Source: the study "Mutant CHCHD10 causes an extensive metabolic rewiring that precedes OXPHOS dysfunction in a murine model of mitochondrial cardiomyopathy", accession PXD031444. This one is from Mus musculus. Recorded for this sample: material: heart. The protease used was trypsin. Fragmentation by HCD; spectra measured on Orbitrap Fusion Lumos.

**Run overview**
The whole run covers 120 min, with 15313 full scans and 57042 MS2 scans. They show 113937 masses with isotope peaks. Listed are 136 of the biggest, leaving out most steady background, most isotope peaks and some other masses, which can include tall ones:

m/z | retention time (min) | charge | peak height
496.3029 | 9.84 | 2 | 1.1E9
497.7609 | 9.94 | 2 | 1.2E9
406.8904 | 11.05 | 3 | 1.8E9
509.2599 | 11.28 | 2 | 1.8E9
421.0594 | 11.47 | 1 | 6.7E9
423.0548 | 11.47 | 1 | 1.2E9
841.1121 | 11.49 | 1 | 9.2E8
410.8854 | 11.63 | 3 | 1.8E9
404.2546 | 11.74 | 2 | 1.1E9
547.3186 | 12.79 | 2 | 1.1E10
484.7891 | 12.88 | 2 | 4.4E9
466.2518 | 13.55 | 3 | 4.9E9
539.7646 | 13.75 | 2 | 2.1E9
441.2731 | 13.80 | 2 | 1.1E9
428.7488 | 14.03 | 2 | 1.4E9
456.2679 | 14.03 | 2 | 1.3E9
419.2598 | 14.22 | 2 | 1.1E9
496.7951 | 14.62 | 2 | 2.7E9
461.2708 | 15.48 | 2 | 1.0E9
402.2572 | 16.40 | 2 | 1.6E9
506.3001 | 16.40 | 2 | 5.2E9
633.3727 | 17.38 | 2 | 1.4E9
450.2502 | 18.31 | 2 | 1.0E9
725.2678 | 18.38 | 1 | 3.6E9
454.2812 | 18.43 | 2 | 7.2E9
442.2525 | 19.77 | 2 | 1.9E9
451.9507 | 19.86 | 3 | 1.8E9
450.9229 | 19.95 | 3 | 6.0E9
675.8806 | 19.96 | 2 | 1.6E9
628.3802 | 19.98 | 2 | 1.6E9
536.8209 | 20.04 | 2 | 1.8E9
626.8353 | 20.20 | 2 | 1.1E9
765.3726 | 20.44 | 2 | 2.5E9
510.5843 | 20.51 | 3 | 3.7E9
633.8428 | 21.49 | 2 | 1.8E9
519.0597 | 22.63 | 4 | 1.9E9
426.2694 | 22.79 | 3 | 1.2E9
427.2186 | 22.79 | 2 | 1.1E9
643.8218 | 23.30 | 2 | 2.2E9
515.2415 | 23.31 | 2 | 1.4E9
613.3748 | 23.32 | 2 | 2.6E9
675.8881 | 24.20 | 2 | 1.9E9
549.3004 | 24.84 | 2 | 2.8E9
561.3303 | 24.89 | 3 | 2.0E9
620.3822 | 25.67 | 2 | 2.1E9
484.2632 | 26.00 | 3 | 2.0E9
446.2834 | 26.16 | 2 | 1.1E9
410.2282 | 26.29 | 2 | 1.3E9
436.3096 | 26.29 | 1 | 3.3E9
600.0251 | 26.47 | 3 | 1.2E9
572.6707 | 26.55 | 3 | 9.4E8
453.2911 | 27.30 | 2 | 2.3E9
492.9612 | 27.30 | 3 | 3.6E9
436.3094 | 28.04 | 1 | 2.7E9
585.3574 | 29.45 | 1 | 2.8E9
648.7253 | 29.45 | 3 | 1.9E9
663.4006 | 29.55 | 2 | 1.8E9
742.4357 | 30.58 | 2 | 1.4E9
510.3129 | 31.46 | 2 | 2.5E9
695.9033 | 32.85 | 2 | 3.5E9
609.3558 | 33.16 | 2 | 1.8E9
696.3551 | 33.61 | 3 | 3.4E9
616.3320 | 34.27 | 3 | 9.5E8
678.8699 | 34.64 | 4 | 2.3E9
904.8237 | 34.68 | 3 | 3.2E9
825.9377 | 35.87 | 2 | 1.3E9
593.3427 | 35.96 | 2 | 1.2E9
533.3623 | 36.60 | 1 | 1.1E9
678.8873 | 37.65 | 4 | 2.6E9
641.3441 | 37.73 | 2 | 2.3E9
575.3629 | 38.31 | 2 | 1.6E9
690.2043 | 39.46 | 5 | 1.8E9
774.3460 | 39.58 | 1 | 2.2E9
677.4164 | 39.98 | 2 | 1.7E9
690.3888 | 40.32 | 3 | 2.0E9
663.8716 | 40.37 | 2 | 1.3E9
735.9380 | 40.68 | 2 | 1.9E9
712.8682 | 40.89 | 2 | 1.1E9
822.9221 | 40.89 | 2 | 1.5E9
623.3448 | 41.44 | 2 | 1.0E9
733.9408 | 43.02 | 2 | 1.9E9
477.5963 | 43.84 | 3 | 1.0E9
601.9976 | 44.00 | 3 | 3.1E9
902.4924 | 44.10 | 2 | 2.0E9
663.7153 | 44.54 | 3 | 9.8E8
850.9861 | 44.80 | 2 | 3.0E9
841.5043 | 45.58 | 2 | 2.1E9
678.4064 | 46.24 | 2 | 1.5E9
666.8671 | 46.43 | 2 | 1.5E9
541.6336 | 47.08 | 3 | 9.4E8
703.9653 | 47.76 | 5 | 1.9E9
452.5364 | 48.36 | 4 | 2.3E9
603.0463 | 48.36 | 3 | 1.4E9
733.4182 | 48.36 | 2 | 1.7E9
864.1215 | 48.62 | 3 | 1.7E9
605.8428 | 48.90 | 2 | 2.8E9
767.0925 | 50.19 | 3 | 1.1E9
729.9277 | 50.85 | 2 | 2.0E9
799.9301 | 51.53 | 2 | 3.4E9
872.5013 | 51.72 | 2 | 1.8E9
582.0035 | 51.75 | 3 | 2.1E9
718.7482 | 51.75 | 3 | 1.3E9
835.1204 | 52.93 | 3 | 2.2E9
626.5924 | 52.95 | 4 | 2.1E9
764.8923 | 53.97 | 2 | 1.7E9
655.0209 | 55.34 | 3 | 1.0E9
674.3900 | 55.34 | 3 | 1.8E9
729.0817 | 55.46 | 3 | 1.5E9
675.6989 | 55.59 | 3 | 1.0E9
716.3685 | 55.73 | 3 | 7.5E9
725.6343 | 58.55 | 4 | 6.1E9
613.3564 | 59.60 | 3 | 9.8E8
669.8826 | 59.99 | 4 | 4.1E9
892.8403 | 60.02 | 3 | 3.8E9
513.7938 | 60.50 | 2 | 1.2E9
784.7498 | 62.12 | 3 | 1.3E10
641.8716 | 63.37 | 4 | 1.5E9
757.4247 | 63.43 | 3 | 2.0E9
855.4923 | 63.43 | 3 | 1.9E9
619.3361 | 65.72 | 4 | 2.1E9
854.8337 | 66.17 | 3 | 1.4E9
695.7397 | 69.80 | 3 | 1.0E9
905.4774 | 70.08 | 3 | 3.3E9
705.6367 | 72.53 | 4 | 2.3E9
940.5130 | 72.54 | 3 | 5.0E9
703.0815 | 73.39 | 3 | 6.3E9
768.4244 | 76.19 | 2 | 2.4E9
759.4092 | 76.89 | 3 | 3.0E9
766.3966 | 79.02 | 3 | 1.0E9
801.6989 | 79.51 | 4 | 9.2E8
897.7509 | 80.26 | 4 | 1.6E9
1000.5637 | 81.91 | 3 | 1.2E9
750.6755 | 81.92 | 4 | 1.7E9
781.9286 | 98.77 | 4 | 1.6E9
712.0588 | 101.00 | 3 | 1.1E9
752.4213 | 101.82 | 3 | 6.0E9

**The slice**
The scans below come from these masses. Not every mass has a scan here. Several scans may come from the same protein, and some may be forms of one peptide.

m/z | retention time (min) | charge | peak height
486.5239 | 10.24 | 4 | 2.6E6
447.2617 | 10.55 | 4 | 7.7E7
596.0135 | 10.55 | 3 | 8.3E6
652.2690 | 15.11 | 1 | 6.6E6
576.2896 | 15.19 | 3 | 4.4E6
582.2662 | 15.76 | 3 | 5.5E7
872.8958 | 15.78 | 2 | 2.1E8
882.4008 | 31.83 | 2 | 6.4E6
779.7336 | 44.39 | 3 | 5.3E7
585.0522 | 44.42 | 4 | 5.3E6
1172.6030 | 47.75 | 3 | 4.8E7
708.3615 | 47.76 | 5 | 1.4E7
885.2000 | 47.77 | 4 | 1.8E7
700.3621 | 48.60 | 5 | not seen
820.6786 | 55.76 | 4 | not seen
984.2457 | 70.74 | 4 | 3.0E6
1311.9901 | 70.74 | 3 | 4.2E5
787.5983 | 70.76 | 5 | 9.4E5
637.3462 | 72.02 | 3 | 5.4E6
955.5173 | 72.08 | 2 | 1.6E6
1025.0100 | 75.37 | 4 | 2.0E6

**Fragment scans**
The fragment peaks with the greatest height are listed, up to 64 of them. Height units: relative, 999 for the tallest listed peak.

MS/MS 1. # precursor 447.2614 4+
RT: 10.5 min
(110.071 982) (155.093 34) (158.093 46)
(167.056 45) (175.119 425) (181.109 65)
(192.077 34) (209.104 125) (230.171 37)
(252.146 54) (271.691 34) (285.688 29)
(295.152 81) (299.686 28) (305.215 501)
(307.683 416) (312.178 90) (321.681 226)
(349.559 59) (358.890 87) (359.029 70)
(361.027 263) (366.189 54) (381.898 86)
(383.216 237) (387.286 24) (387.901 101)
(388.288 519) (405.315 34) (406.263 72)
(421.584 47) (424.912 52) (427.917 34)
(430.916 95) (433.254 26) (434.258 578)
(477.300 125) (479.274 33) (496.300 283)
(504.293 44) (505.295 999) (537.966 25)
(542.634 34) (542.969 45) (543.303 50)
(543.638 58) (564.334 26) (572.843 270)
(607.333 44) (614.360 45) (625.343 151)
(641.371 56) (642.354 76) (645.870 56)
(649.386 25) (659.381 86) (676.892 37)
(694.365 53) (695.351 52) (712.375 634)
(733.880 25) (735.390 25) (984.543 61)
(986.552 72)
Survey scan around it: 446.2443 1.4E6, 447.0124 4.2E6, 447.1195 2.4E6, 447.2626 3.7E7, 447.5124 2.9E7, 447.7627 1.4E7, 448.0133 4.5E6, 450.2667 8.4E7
Possible peptides:
1) (tmtpro)-EAHK(tmtpro)SEIAHR	99%
Peak labels:
505.295	b2
110.071	imm H
712.375	y6
434.258	b1
305.215	intact tag
175.119	y1
496.300	y4
572.843	y7(2+)
383.216	y3
321.681	b3(2+)
625.343	y5
209.104	int AH
477.300	a2
387.901	b5(3+)
430.916	b6(3+)
312.178	y2
358.890	b4(3+)
295.152	y2-NH3
642.354	b3
406.263	a1
181.109	int AH-CO
641.371	y8(2+)
645.870	b6(2+)
366.189	y3-NH3
694.365	y6-H2O
695.351	y6-NH3
158.093	y1-NH3
614.360	a3
607.333	y5-H2O
676.892	y9(2+)
427.917	y8(3+)
479.274	y4-NH3
564.334	y7-NH3(2+)
649.386	int K(tmtpro)SE

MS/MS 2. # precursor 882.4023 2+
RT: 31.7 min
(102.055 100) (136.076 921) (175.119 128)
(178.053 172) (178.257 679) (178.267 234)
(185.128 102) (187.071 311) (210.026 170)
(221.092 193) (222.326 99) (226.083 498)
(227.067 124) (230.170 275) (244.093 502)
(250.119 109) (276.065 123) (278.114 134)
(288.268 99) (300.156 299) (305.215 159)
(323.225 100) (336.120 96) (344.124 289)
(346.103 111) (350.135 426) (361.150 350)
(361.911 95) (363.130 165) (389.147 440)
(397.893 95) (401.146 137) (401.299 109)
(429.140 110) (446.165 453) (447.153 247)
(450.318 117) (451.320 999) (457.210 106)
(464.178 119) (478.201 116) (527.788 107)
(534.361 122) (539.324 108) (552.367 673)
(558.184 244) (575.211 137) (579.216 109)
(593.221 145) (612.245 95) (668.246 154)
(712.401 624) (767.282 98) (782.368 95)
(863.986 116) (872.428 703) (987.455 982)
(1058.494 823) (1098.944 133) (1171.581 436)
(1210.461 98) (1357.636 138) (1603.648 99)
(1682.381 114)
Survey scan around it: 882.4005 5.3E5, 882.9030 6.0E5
Possible peptides:
1) ENYGELADC(cam)C(cam)TK(tmtpro)	99%
Peak labels:
451.320	y1
987.455	y5
136.076	imm Y
1058.494	y6
872.428	y4
552.367	y2
712.401	y3
244.093	b2
226.083	b2-H2O
446.165	b4-H2O
389.147	b3-H2O
1171.581	y7
350.135	int YGE
187.071	int GE
300.156	int GEL
447.153	b4-NH3
221.092	int YG
305.215	intact tag
593.221	b5
1357.636	y9
575.211	b5-H2O
278.114	int NY
227.067	b2-NH3
276.065	int DC(cam)
534.361	y2-H2O
464.178	b4
250.119	int NY-CO
185.128	int LA
102.055	a1

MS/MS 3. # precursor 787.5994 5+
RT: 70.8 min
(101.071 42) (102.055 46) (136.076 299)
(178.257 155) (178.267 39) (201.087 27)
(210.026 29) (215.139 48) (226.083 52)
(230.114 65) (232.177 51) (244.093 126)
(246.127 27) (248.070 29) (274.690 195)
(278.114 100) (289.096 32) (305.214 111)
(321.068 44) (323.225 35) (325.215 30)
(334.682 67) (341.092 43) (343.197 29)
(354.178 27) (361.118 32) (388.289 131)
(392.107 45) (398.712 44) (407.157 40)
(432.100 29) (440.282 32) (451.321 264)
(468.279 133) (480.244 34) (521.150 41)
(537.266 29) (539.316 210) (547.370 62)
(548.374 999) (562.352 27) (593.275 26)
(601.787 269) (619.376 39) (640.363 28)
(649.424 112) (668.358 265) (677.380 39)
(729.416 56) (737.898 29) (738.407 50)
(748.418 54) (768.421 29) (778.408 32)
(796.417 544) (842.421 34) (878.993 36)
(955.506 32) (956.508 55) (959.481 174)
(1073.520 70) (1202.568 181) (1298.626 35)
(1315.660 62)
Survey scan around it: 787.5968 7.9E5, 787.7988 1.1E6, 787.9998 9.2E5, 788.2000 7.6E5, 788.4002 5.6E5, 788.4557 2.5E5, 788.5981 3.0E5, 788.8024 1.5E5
Possible peptides:
1) (tmtpro)-YAEQYNEILTQC(cam)C(cam)AEADK(tmtpro)ESC(cam)LTPK(tmtpro)	99%
Peak labels:
548.374	y2
796.417	b4
136.076	imm Y
668.358	b3
451.321	y1
539.316	b2
274.690	y2(2+)
1202.568	b7
959.481	b5
468.279	b1
244.093	int NE
649.424	y3
305.214	intact tag
278.114	int YN
1073.520	b6
230.114	int TQ
1315.660	b8
748.418	int EADK(tmtpro)
226.083	int NE-H2O
215.139	int LT
102.055	imm E
392.107	int C(cam)C(cam)A
321.068	int C(cam)C(cam)
101.071	imm Q
521.150	int C(cam)C(cam)AE
407.157	int YNE
619.376	int ADK(tmtpro)
677.380	int DK(tmtpro)E
878.993	y10(2+)
1298.626	b8-NH3
778.408	b4-H2O
440.282	a1
361.118	int C(cam)AE
289.096	int QC(cam)
325.215	y3(2+)
768.421	a4
343.197	int LTQ
248.070	int SC(cam)
640.363	a3
201.087	int AE
562.352	int K(tmtpro)E

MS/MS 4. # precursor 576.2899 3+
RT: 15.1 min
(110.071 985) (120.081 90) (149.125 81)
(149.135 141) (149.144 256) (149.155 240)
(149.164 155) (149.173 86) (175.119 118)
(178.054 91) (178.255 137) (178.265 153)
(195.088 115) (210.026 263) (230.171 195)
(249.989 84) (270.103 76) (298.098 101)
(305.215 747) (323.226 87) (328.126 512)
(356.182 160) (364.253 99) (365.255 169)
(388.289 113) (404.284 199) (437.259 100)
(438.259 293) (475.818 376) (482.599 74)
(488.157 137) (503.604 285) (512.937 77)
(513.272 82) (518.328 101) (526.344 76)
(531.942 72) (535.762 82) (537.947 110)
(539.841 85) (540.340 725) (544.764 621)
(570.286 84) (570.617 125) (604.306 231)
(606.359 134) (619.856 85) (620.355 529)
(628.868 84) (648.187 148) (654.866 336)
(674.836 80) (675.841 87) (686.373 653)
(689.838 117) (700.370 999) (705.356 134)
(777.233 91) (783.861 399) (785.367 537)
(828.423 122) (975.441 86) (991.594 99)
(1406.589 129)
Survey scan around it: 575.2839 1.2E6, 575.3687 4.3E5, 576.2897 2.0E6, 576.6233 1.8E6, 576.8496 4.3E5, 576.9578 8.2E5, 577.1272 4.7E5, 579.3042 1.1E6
Possible peptides:
1) (tmtpro)-VNK(tmtpro)EC(cam)C(cam)HGD	99%
Peak labels:
700.370	b6(2+)
110.071	imm H
305.215	intact tag
540.340	b4(2+)
620.355	b5(2+)
328.126	y3
475.818	b3(2+)
404.284	b1
648.187	y5
488.157	y4
570.617	prec-NH3(3+)
518.328	b2
777.233	y6
570.286	prec-H2O(3+)

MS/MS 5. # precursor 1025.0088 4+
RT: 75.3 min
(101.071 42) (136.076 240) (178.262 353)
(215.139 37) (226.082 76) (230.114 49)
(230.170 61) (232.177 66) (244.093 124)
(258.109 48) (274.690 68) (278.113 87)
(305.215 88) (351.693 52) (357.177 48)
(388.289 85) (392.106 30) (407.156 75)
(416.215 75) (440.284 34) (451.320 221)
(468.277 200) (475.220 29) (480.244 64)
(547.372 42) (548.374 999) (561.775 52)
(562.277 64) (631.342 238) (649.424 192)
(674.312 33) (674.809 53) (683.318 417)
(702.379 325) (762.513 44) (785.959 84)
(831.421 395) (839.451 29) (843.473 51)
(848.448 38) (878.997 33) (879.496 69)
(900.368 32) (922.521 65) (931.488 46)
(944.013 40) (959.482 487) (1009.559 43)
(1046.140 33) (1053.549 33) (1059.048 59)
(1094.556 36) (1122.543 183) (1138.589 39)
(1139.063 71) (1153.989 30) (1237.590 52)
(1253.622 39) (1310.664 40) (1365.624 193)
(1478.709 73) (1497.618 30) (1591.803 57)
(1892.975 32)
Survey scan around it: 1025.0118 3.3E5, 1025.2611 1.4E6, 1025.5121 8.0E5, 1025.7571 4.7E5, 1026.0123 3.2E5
Against scan 3, this peptide measures about 163.05 Da heavier. The peaks in common include scan 3's b1, y1, y2, y2(2+), y3 and y10(2+). Moved by the same mass: that scan's b3 to 831.421 (b4 here), b4 to 959.482 (b5 here), b5 to 1122.543 (b6 here), b7 to 1365.624 (b8 here), b8 to 1478.709 (b9 here).
Possible peptides:
1) (tmtpro)-YYAEQYNEILTQC(cam)C(cam)AEADK(tmtpro)ESC(cam)LTPK(tmtpro)	99%
Peak labels:
548.374	y2
959.482	b5
831.421	b4
702.379	b3
136.076	imm Y
631.342	b2
451.320	y1
468.277	b1
1365.624	b8
649.424	y3
1122.543	b6
244.093	int NE
305.215	intact tag
278.113	int YN
785.959	y8(2+)
226.082	int NE-H2O
407.156	int YNE
1478.709	b9
1139.063	y14(2+)
879.496	y10(2+)+i
274.690	y2(2+)
1059.048	y13(2+)
1591.803	b10
843.473	y9(2+)
230.114	int TQ
258.109	int EQ
357.177	int NEI
931.488	a5
762.513	y4
1009.559	y6
101.071	imm Q
1253.622	y16(2+)
215.139	int LT
1094.556	a6
440.284	a1
878.997	y10(2+)
392.106	int C(cam)C(cam)A

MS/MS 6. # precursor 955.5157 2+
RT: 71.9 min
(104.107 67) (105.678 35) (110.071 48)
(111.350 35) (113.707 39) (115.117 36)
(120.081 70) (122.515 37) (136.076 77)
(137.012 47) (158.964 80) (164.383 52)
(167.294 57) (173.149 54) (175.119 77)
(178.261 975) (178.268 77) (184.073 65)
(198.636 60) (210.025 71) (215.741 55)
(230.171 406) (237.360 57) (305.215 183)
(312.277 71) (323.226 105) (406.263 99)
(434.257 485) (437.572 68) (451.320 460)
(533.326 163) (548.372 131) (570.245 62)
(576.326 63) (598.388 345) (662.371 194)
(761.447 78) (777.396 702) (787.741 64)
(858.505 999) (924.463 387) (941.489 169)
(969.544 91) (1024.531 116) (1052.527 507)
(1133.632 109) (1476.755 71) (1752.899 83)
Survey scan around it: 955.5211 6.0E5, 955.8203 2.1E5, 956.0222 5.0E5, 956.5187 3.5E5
Possible peptides:
1) (tmtpro)-EVEDFQPYFK(tmtpro)	99%
Peak labels:
858.505	y4
777.396	b4
1052.527	b6
434.257	b1
451.320	y1
924.463	b5
598.388	y2
662.371	b3
305.215	intact tag
533.326	b2
1024.531	a6
1133.632	y6
406.263	a1
969.544	y5-NH3
761.447	y3
136.076	imm Y
120.081	imm F

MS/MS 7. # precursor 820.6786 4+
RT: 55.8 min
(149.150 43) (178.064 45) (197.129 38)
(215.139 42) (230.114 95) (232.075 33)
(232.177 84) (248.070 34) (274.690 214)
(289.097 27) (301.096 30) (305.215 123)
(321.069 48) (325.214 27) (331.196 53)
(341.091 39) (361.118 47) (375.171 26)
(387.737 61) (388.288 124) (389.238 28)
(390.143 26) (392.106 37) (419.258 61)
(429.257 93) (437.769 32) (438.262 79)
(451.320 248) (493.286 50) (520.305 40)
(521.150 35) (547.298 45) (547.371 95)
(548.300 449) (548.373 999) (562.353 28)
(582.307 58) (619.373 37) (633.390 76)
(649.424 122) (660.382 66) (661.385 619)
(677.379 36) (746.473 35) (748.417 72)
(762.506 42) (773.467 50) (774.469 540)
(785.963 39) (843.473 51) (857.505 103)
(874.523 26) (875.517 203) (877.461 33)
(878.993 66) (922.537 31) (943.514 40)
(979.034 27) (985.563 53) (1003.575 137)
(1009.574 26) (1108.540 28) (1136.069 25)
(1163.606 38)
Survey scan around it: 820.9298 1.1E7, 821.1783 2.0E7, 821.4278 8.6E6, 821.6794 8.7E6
Relative to scan 3, this peptide measures about 654.28 Da lighter. The peaks in common include scan 3's y1, y2, y2(2+), y3, y3(2+) and y10(2+). Shifted by that mass: that scan's b7 to 548.300 (b2 here), b8 to 661.385 (b3 here).
Possible peptides:
1) (tmtpro)-NEILTQC(cam)C(cam)AEADK(tmtpro)ESC(cam)LTPK(tmtpro)	99%
Peak labels:
548.373	y2
661.385	b3
774.469	b4
548.300	b2
451.320	y1
274.690	y2(2+)
875.517	b5
1003.575	b6
305.215	intact tag
649.424	y3
857.505	b5-H2O
230.114	int TQ
633.390	a3
748.417	int EADK(tmtpro)
878.993	y10(2+)
419.258	b1
985.563	b6-H2O
843.473	y9(2+)
321.069	int C(cam)C(cam)
361.118	int C(cam)AE
215.139	int LT
762.506	y4
520.305	a2
943.514	y11(2+)
785.963	y8(2+)
1163.606	b7
197.129	int LT-H2O
619.373	int ADK(tmtpro)
392.106	int C(cam)C(cam)A
677.379	int DK(tmtpro)E
746.473	a4
521.150	int C(cam)C(cam)AE
248.070	int SC(cam)
232.075	int C(cam)A
922.537	y5
562.353	int K(tmtpro)E
979.034	y12(2+)
325.214	y3(2+)
289.097	int QC(cam)
1009.574	y6
375.171	int C(cam)LT
390.143	int TQC(cam)
1136.069	b14(2+)

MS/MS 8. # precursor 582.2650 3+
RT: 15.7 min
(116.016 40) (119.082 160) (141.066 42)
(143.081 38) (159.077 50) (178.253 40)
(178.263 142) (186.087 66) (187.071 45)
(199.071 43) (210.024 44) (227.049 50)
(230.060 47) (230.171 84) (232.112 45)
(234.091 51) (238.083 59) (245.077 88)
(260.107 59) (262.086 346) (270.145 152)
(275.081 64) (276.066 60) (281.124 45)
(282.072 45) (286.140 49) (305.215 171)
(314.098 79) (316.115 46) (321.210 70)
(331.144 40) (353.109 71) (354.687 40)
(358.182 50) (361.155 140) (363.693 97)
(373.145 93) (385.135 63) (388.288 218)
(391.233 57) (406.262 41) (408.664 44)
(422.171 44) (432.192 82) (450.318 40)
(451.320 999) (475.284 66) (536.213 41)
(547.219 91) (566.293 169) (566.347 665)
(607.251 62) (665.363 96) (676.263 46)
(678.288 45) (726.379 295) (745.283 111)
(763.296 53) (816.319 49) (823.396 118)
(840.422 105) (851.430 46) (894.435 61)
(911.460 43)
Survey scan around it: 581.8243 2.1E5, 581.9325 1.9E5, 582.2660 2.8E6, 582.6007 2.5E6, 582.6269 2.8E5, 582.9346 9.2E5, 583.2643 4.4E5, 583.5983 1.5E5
Possible peptides:
1) TC(cam)VADESAANC(cam)DK(tmtpro)	99%
Peak labels:
451.320	y1
566.347	y2
262.086	b2
726.379	y3
305.215	intact tag
361.155	b3
823.396	y4-NH3
745.283	b7-H2O
840.422	y4
363.693	y3(2+)
547.219	b5
245.077	int DE
432.192	b4
186.087	int AN
275.081	int NC(cam)
894.435	y5-NH3
276.066	int C(cam)D
260.107	int C(cam)V
763.296	b7
234.091	a2
159.077	int SA
286.140	int VAD
816.319	b8-H2O
676.263	b6
316.115	int ADE
187.071	int AD
232.112	int C(cam)V-CO
911.460	y5
141.066	int SA-H2O
354.687	y3-H2O(2+)
331.144	int C(cam)VA
143.081	int AA

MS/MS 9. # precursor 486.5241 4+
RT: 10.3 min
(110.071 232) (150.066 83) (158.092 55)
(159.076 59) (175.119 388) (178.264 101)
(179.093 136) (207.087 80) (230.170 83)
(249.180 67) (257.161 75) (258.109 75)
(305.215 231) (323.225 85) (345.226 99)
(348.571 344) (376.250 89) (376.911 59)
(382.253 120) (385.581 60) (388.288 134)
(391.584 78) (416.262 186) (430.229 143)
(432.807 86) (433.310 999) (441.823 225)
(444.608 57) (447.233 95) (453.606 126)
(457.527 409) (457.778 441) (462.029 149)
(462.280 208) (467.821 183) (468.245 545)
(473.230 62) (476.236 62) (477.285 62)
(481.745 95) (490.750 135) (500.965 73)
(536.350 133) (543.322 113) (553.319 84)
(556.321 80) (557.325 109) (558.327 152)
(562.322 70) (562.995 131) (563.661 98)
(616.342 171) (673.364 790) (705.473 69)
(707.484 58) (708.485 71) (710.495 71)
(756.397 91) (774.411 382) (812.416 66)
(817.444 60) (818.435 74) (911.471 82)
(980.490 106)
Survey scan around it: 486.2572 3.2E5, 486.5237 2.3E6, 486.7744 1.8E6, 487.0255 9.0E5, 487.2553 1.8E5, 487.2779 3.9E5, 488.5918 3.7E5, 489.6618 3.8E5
Possible peptides: no confident match

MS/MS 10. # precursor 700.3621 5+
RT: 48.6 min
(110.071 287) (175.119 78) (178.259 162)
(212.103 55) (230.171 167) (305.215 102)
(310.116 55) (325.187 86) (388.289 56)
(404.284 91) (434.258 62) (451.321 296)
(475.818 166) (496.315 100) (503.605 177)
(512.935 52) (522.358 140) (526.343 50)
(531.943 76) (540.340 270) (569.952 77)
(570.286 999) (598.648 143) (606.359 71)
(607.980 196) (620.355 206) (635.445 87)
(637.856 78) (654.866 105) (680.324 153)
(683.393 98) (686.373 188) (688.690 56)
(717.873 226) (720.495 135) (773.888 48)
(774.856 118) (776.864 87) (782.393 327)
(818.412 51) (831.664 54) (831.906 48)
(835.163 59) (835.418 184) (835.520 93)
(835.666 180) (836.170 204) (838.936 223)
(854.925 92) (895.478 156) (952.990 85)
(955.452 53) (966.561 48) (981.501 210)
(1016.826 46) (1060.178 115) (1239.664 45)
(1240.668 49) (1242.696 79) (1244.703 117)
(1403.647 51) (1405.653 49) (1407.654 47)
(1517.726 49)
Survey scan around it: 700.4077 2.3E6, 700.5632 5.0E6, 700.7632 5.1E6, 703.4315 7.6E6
Possible peptides:
1) (tmtpro)-VNK(tmtpro)EC(cam)C(cam)HGDLLEC(cam)AD(-h2o)DRAELAK(tmtpro)	45%
2) (tmtpro)-VNK(tmtpro)EC(cam)C(cam)HGDLLEC(cam)ADD(-h2o)RAELAK(tmtpro)	45%
Localization is not certain.
Peak labels for the first candidate:
570.286	b9(3+)
782.393	y11(2+)
451.321	y1
110.071	imm H
540.340	b4(2+)
717.873	y10(2+)
838.936	y12(2+)
981.501	y15(2+)
620.355	b5(2+)
607.980	b10(3+)
475.818	b3(2+)
895.478	y13(2+)
522.358	y2
305.215	intact tag
496.315	y6(2+)
835.520	y5
854.925	b9(2+)
404.284	b1
635.445	y3
952.990	y14(2+)
637.856	y9(2+)
531.943	b8(3+)
688.690	b12(3+)
310.116	int HGD
512.935	b7(3+)

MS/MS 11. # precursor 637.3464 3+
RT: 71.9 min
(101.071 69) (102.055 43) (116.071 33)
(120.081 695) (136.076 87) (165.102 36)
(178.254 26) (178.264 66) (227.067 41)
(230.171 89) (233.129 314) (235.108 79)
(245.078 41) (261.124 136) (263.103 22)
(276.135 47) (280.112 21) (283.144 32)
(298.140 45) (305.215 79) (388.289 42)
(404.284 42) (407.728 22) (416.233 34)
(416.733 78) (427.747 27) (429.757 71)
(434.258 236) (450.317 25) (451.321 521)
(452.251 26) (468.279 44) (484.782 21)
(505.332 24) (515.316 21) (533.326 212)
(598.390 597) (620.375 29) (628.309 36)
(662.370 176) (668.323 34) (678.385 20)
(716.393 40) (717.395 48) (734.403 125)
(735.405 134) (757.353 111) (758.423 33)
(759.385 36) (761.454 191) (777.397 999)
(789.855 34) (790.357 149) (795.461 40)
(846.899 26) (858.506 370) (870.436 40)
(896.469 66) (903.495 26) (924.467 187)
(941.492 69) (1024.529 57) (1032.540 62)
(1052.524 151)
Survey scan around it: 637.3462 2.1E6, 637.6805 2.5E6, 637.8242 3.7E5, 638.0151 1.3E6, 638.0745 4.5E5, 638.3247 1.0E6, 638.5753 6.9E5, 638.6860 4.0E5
The same neutral mass as scan 6, in a different charge state and at about the same time. The peaks in common include that scan's b3, b4, b5, b6, y1, y2, y3 and y4.
Possible peptides:
1) (tmtpro)-EVEDFQPYFK(tmtpro)	99%
Peak labels:
777.397	b4
120.081	imm F
598.390	y2
451.321	y1
858.506	y4
233.129	int PY-CO
434.258	b1
533.326	b2
761.454	y3
924.467	b5
662.370	b3
1052.524	b6
261.124	int PY
136.076	imm Y
305.215	intact tag
235.108	int DF-CO
429.757	y4(2+)
101.071	imm Q
896.469	a5
1024.529	a6
276.135	int FQ
102.055	imm E
227.067	int ED-H2O
245.078	int ED
759.385	b4-H2O
505.332	a2
263.103	int DF
515.316	b2-H2O

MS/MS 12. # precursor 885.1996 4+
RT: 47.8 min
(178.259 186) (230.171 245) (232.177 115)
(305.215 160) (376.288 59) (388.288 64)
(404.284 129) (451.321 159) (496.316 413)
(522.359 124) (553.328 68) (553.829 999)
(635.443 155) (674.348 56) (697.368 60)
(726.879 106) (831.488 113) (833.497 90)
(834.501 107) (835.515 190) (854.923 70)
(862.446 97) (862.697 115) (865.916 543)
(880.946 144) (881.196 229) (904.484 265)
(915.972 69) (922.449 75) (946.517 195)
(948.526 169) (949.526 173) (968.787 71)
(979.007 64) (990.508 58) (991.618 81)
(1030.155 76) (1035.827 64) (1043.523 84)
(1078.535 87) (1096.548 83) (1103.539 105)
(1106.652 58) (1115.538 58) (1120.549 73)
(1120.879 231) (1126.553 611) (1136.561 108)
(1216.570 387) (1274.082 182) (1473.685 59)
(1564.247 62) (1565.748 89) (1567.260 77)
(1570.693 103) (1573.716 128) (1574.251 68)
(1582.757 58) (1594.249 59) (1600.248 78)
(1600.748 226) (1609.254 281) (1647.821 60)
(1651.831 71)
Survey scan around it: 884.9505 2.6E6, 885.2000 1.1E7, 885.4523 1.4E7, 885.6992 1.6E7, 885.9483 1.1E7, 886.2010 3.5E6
Possible peptides:
1) (tmtpro)-VNK(tmtpro)EC(cam)C(cam)HGDLLEC(cam)ADDRAELAK(tmtpro), carrying a sodium ion in place of a proton (+21.982 Da) at an undetermined site	90%
Peak labels:
553.829	y7(2+)
865.916	b9(2+)
496.316	y6(2+)
1216.570	b15(2+)
904.484	y13(2+)
881.196	prec-NH3(4+)+i
1274.082	b16(2+)
305.215	intact tag
451.321	y1
635.443	y3
880.946	prec-NH3(4+)
404.284	b1
522.359	y2
726.879	y10(2+)
1043.523	b12(2+)
991.618	y6
979.007	b11(2+)
376.288	a1
990.508	y15(2+)
1106.652	y7

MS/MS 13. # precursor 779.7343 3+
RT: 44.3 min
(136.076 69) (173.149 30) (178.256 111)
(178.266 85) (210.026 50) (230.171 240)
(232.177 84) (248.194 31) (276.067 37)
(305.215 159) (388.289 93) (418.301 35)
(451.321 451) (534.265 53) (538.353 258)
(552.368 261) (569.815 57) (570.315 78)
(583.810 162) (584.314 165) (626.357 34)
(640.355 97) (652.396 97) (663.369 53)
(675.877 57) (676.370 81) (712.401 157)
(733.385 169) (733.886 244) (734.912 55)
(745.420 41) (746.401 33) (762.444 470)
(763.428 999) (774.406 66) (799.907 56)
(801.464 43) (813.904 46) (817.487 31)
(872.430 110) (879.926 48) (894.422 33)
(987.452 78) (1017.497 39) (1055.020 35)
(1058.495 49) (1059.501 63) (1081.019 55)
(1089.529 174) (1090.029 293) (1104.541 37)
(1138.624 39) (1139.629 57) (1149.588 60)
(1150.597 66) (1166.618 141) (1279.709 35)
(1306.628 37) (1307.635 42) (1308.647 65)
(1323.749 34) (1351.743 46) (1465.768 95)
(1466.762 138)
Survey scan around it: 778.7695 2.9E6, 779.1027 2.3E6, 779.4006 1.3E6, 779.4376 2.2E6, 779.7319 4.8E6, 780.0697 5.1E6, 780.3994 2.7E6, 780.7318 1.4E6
Compared with scan 2, the neutral mass is about 573.39 Da heavier. Recurring here: scan 2's y1, y2, y3, y4, y5 and y6. Shifted by that mass: that scan's b2 to 817.487 (b4 here), b5 to 1166.618 (b7 here).
Possible peptides:
1) (tmtpro)-LRENYGELADC(cam)C(cam)TK(tmtpro)	99%
Peak labels:
451.321	y1
552.368	y2
733.886	b10(2+)+i
733.385	b10(2+)
584.314	b7(2+)+i
583.810	b7(2+)
305.215	intact tag
712.401	y3
1166.618	b7
1466.762	b10+i
872.430	y4
640.355	b8(2+)
1465.768	b10
987.452	y5
136.076	imm Y
1150.597	b7-NH3+i
1059.501	y6+i
1149.588	b7-NH3
675.877	b9(2+)
1058.495	y6
1138.624	a7
1279.709	b8
418.301	b1
817.487	b4

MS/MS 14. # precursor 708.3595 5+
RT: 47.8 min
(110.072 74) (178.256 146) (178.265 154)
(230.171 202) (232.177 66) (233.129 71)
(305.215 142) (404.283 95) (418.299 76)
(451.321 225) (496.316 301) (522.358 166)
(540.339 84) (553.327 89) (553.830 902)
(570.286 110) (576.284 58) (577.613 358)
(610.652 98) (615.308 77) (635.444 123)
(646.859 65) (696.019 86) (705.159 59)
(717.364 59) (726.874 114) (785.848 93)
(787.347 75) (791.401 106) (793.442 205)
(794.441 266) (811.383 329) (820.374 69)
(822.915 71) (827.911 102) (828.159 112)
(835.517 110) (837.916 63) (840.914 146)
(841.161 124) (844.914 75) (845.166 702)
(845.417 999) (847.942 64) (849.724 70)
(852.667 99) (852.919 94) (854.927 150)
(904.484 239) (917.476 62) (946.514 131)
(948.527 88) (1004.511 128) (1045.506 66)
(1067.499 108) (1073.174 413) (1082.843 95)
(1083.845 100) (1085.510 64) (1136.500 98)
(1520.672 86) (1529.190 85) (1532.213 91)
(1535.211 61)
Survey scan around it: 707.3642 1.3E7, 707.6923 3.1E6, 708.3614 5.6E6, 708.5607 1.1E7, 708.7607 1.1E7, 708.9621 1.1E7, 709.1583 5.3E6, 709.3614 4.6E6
The same neutral mass as scan 12, in a different charge state and at about the same time. A modification may sit on another residue here, which would move the fragments between the two sites. Recurring here: scan 12's b1, y1, y2, y3, y6(2+), y7(2+), y10(2+) and y13(2+).
Possible peptides:
1) (tmtpro)-VNK(tmtpro)EC(cam)C(cam)HGDLLEC(cam)ADDRAELAK(tmtpro) plus a sodium ion in place of a proton (+21.982 Da), site not determined	90%
Peak labels:
553.830	y7(2+)
577.613	b9(3+)
811.383	b15(3+)
496.316	y6(2+)
904.484	y13(2+)
451.321	y1
522.358	y2
305.215	intact tag
635.444	y3
726.874	y10(2+)
835.517	y5
791.401	y11(2+)
404.283	b1
696.019	b12(3+)
540.339	b4(2+)
615.308	b10(3+)
110.072	imm H
849.724	b16(3+)
820.374	y18(3+)
1045.506	y21(3+)
646.859	y9(2+)
847.942	y12(2+)

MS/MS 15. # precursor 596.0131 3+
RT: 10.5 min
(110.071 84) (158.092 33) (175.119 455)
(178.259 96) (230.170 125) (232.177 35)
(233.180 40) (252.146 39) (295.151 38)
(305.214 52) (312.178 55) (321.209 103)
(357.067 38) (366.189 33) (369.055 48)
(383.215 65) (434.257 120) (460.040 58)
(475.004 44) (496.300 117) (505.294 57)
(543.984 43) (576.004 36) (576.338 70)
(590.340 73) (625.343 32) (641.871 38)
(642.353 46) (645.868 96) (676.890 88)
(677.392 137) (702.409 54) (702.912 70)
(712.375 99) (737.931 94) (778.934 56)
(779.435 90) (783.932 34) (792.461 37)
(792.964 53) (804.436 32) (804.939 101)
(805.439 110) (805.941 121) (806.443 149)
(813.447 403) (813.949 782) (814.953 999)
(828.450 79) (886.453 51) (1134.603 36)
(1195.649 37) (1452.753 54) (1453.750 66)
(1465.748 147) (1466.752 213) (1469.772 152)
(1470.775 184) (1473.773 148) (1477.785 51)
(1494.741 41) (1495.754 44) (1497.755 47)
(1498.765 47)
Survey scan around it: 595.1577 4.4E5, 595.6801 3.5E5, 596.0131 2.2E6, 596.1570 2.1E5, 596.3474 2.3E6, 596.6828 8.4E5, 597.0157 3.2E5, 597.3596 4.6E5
Same neutral mass as scan 1, at another charge and at about the same time. The peaks in common include scan 1's b6(2+), y1, y2, y3, y4, y5, y6 and y9(2+).
Possible peptides:
1) (tmtpro)-EAHK(tmtpro)SEIAHR	99%
Peak labels:
175.119	y1
677.392	y9(2+)+i
434.257	b1
496.300	y4
712.375	y6
645.868	b6(2+)
737.931	b8(2+)
676.890	y9(2+)
110.071	imm H
590.340	prec-NH3(3+)
702.912	b7(2+)+i
383.215	y3
505.294	b2
312.178	y2
702.409	b7(2+)
305.214	intact tag
642.353	b3
295.151	y2-NH3
158.092	y1-NH3
366.189	y3-NH3
625.343	y5

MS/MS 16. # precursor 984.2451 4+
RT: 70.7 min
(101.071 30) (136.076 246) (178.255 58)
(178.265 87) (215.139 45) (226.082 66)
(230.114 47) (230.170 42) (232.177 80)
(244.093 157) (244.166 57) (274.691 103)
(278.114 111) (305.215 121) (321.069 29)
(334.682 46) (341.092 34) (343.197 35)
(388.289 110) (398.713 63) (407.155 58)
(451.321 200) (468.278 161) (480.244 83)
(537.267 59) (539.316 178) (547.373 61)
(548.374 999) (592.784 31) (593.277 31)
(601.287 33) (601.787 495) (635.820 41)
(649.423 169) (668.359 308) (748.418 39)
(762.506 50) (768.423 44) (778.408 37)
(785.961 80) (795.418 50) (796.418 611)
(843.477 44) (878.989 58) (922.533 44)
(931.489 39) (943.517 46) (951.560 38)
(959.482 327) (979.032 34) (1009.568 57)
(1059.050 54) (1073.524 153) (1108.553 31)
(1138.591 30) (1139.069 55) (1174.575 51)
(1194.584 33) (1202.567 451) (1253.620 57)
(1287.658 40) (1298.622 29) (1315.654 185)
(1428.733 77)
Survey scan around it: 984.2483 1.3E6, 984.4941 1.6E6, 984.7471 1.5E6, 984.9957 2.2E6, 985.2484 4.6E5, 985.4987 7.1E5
Same neutral mass as scan 3, in a different charge state and at about the same time. Recurring here: that scan's b6, b7, b8, y1, y2, y2(2+), y3 and y10(2+).
Possible peptides:
1) (tmtpro)-YAEQYNEILTQC(cam)C(cam)AEADK(tmtpro)ESC(cam)LTPK(tmtpro)	99%
Peak labels:
548.374	y2
796.418	b4
1202.567	b7
959.482	b5
668.359	b3
136.076	imm Y
451.321	y1
1315.654	b8
539.316	b2
649.423	y3
468.278	b1
244.093	int NE
1073.524	b6
305.215	intact tag
278.114	int YN
274.691	y2(2+)
785.961	y8(2+)
1428.733	b9
226.082	int NE-H2O
407.155	int YNE
878.989	y10(2+)
1009.568	y6
1253.620	y16(2+)
1139.069	y14(2+)
1059.050	y13(2+)
1174.575	a7
762.506	y4
230.114	int TQ
943.517	y11(2+)
215.139	int LT
922.533	y5
843.477	y9(2+)
768.423	a4
1287.658	a8
748.418	int EADK(tmtpro)
931.489	a5
778.408	b4-H2O
343.197	int LTQ
979.032	y12(2+)
1194.584	y15-NH3(2+)
101.071	imm Q
1298.622	b8-NH3
321.069	int C(cam)C(cam)

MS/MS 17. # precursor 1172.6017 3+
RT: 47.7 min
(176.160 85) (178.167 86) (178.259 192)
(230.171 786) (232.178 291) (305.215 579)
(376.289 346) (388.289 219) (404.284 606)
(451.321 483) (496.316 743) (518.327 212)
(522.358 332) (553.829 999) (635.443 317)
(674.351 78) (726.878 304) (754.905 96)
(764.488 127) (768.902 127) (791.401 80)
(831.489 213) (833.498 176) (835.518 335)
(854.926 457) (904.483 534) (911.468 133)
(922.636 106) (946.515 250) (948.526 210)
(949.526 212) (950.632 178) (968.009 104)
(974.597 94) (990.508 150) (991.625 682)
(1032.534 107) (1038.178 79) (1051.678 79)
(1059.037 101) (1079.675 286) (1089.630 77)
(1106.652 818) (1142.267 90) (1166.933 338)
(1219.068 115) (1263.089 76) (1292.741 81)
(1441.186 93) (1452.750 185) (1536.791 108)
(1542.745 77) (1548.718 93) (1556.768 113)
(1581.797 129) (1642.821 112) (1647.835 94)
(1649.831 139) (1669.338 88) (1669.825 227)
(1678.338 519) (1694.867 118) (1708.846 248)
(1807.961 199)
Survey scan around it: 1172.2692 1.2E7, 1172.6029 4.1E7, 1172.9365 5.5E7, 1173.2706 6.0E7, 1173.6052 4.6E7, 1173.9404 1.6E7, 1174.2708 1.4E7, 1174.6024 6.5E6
Relative to scan 14, this peptide measures about 21.98 Da lighter. Recurring here: that scan's y2, y3, y5, y6(2+), y7(2+), y10(2+), y11(2+) and y13(2+). Moved by the same mass, divided by the ion's charge: scan 14's y21(3+) to 1038.178.
Possible peptides:
1) (tmtpro)-VNK(tmtpro)EC(cam)C(cam)HGDLLEC(cam)ADDRAELAK(tmtpro)	99%
Peak labels:
553.829	y7(2+)
1106.652	y7
496.316	y6(2+)
991.625	y6
404.284	b1
305.215	intact tag
904.483	y13(2+)
451.321	y1
854.926	b9(2+)
376.289	a1
1166.933	prec-NH3(3+)
835.518	y5
522.358	y2
635.443	y3
726.878	y10(2+)
1079.675	b4
1708.846	b9
518.327	b2
1807.961	y13
1452.750	y10
950.632	b3
990.508	y15(2+)
911.468	b10(2+)
1581.797	y11
764.488	y4
768.902	b7(2+)
1694.867	y12
1219.068	y18(2+)
1556.768	y21(2+)
1536.791	b7
1032.534	b12(2+)
922.636	a3
968.009	b11(2+)
1059.037	y16(2+)
974.597	y6-NH3
1441.186	b19(2+)
791.401	y11(2+)
1038.178	y21(3+)
1051.678	a4
1089.630	y7-NH3
1263.089	b16(2+)

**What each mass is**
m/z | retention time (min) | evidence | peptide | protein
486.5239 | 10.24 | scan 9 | unlabelled | -
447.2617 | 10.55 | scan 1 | (tmtpro)-EAHK(tmtpro)SEIAHR | Alb
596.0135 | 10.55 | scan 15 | (tmtpro)-EAHK(tmtpro)SEIAHR | Alb
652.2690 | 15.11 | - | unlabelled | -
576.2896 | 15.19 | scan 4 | (tmtpro)-VNK(tmtpro)EC(cam)C(cam)HGD | Alb
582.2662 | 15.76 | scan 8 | TC(cam)VADESAANC(cam)DK(tmtpro) | Alb
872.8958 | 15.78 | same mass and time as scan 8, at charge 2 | TC(cam)VADESAANC(cam)DK(tmtpro) | Alb
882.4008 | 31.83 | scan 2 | ENYGELADC(cam)C(cam)TK(tmtpro) | Alb
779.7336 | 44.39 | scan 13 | (tmtpro)-LRENYGELADC(cam)C(cam)TK(tmtpro) | Alb
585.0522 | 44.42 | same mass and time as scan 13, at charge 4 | (tmtpro)-LRENYGELADC(cam)C(cam)TK(tmtpro) | Alb
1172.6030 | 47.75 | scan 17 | (tmtpro)-VNK(tmtpro)EC(cam)C(cam)HGDLLEC(cam)ADDRAELAK(tmtpro) | Alb
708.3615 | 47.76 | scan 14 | (tmtpro)-VNK(tmtpro)EC(cam)C(cam)HGDLLEC(cam)ADDRAELAK(tmtpro) + a sodium ion in place of a proton (+21.982 Da) (site open) | Alb
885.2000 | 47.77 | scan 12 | (tmtpro)-VNK(tmtpro)EC(cam)C(cam)HGDLLEC(cam)ADDRAELAK(tmtpro) + a sodium ion in place of a proton (+21.982 Da) (site open) | Alb
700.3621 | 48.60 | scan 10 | (tmtpro)-VNK(tmtpro)EC(cam)C(cam)HGDLLEC(cam)AD(-h2o)DRAELAK(tmtpro) (site uncertain) | Alb
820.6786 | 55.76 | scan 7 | (tmtpro)-NEILTQC(cam)C(cam)AEADK(tmtpro)ESC(cam)LTPK(tmtpro) | Alb
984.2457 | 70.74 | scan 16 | (tmtpro)-YAEQYNEILTQC(cam)C(cam)AEADK(tmtpro)ESC(cam)LTPK(tmtpro) | Alb
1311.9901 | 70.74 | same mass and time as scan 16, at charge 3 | (tmtpro)-YAEQYNEILTQC(cam)C(cam)AEADK(tmtpro)ESC(cam)LTPK(tmtpro) | Alb
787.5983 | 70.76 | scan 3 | (tmtpro)-YAEQYNEILTQC(cam)C(cam)AEADK(tmtpro)ESC(cam)LTPK(tmtpro) | Alb
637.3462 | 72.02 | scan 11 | (tmtpro)-EVEDFQPYFK(tmtpro) | Prxl2a
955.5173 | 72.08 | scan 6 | (tmtpro)-EVEDFQPYFK(tmtpro) | Prxl2a
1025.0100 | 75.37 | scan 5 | (tmtpro)-YYAEQYNEILTQC(cam)C(cam)AEADK(tmtpro)ESC(cam)LTPK(tmtpro) | Alb

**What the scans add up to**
- Scans 1, 2, 3, 4, 5, 7, 8, 10, 12, 13, 14, 15, 16 and 17: 9 peptides of Albumin (Alb, P07724). These scans cover residues 25-34, 76-88, 104-117, 180-205 and 265-286 of its 608 residues.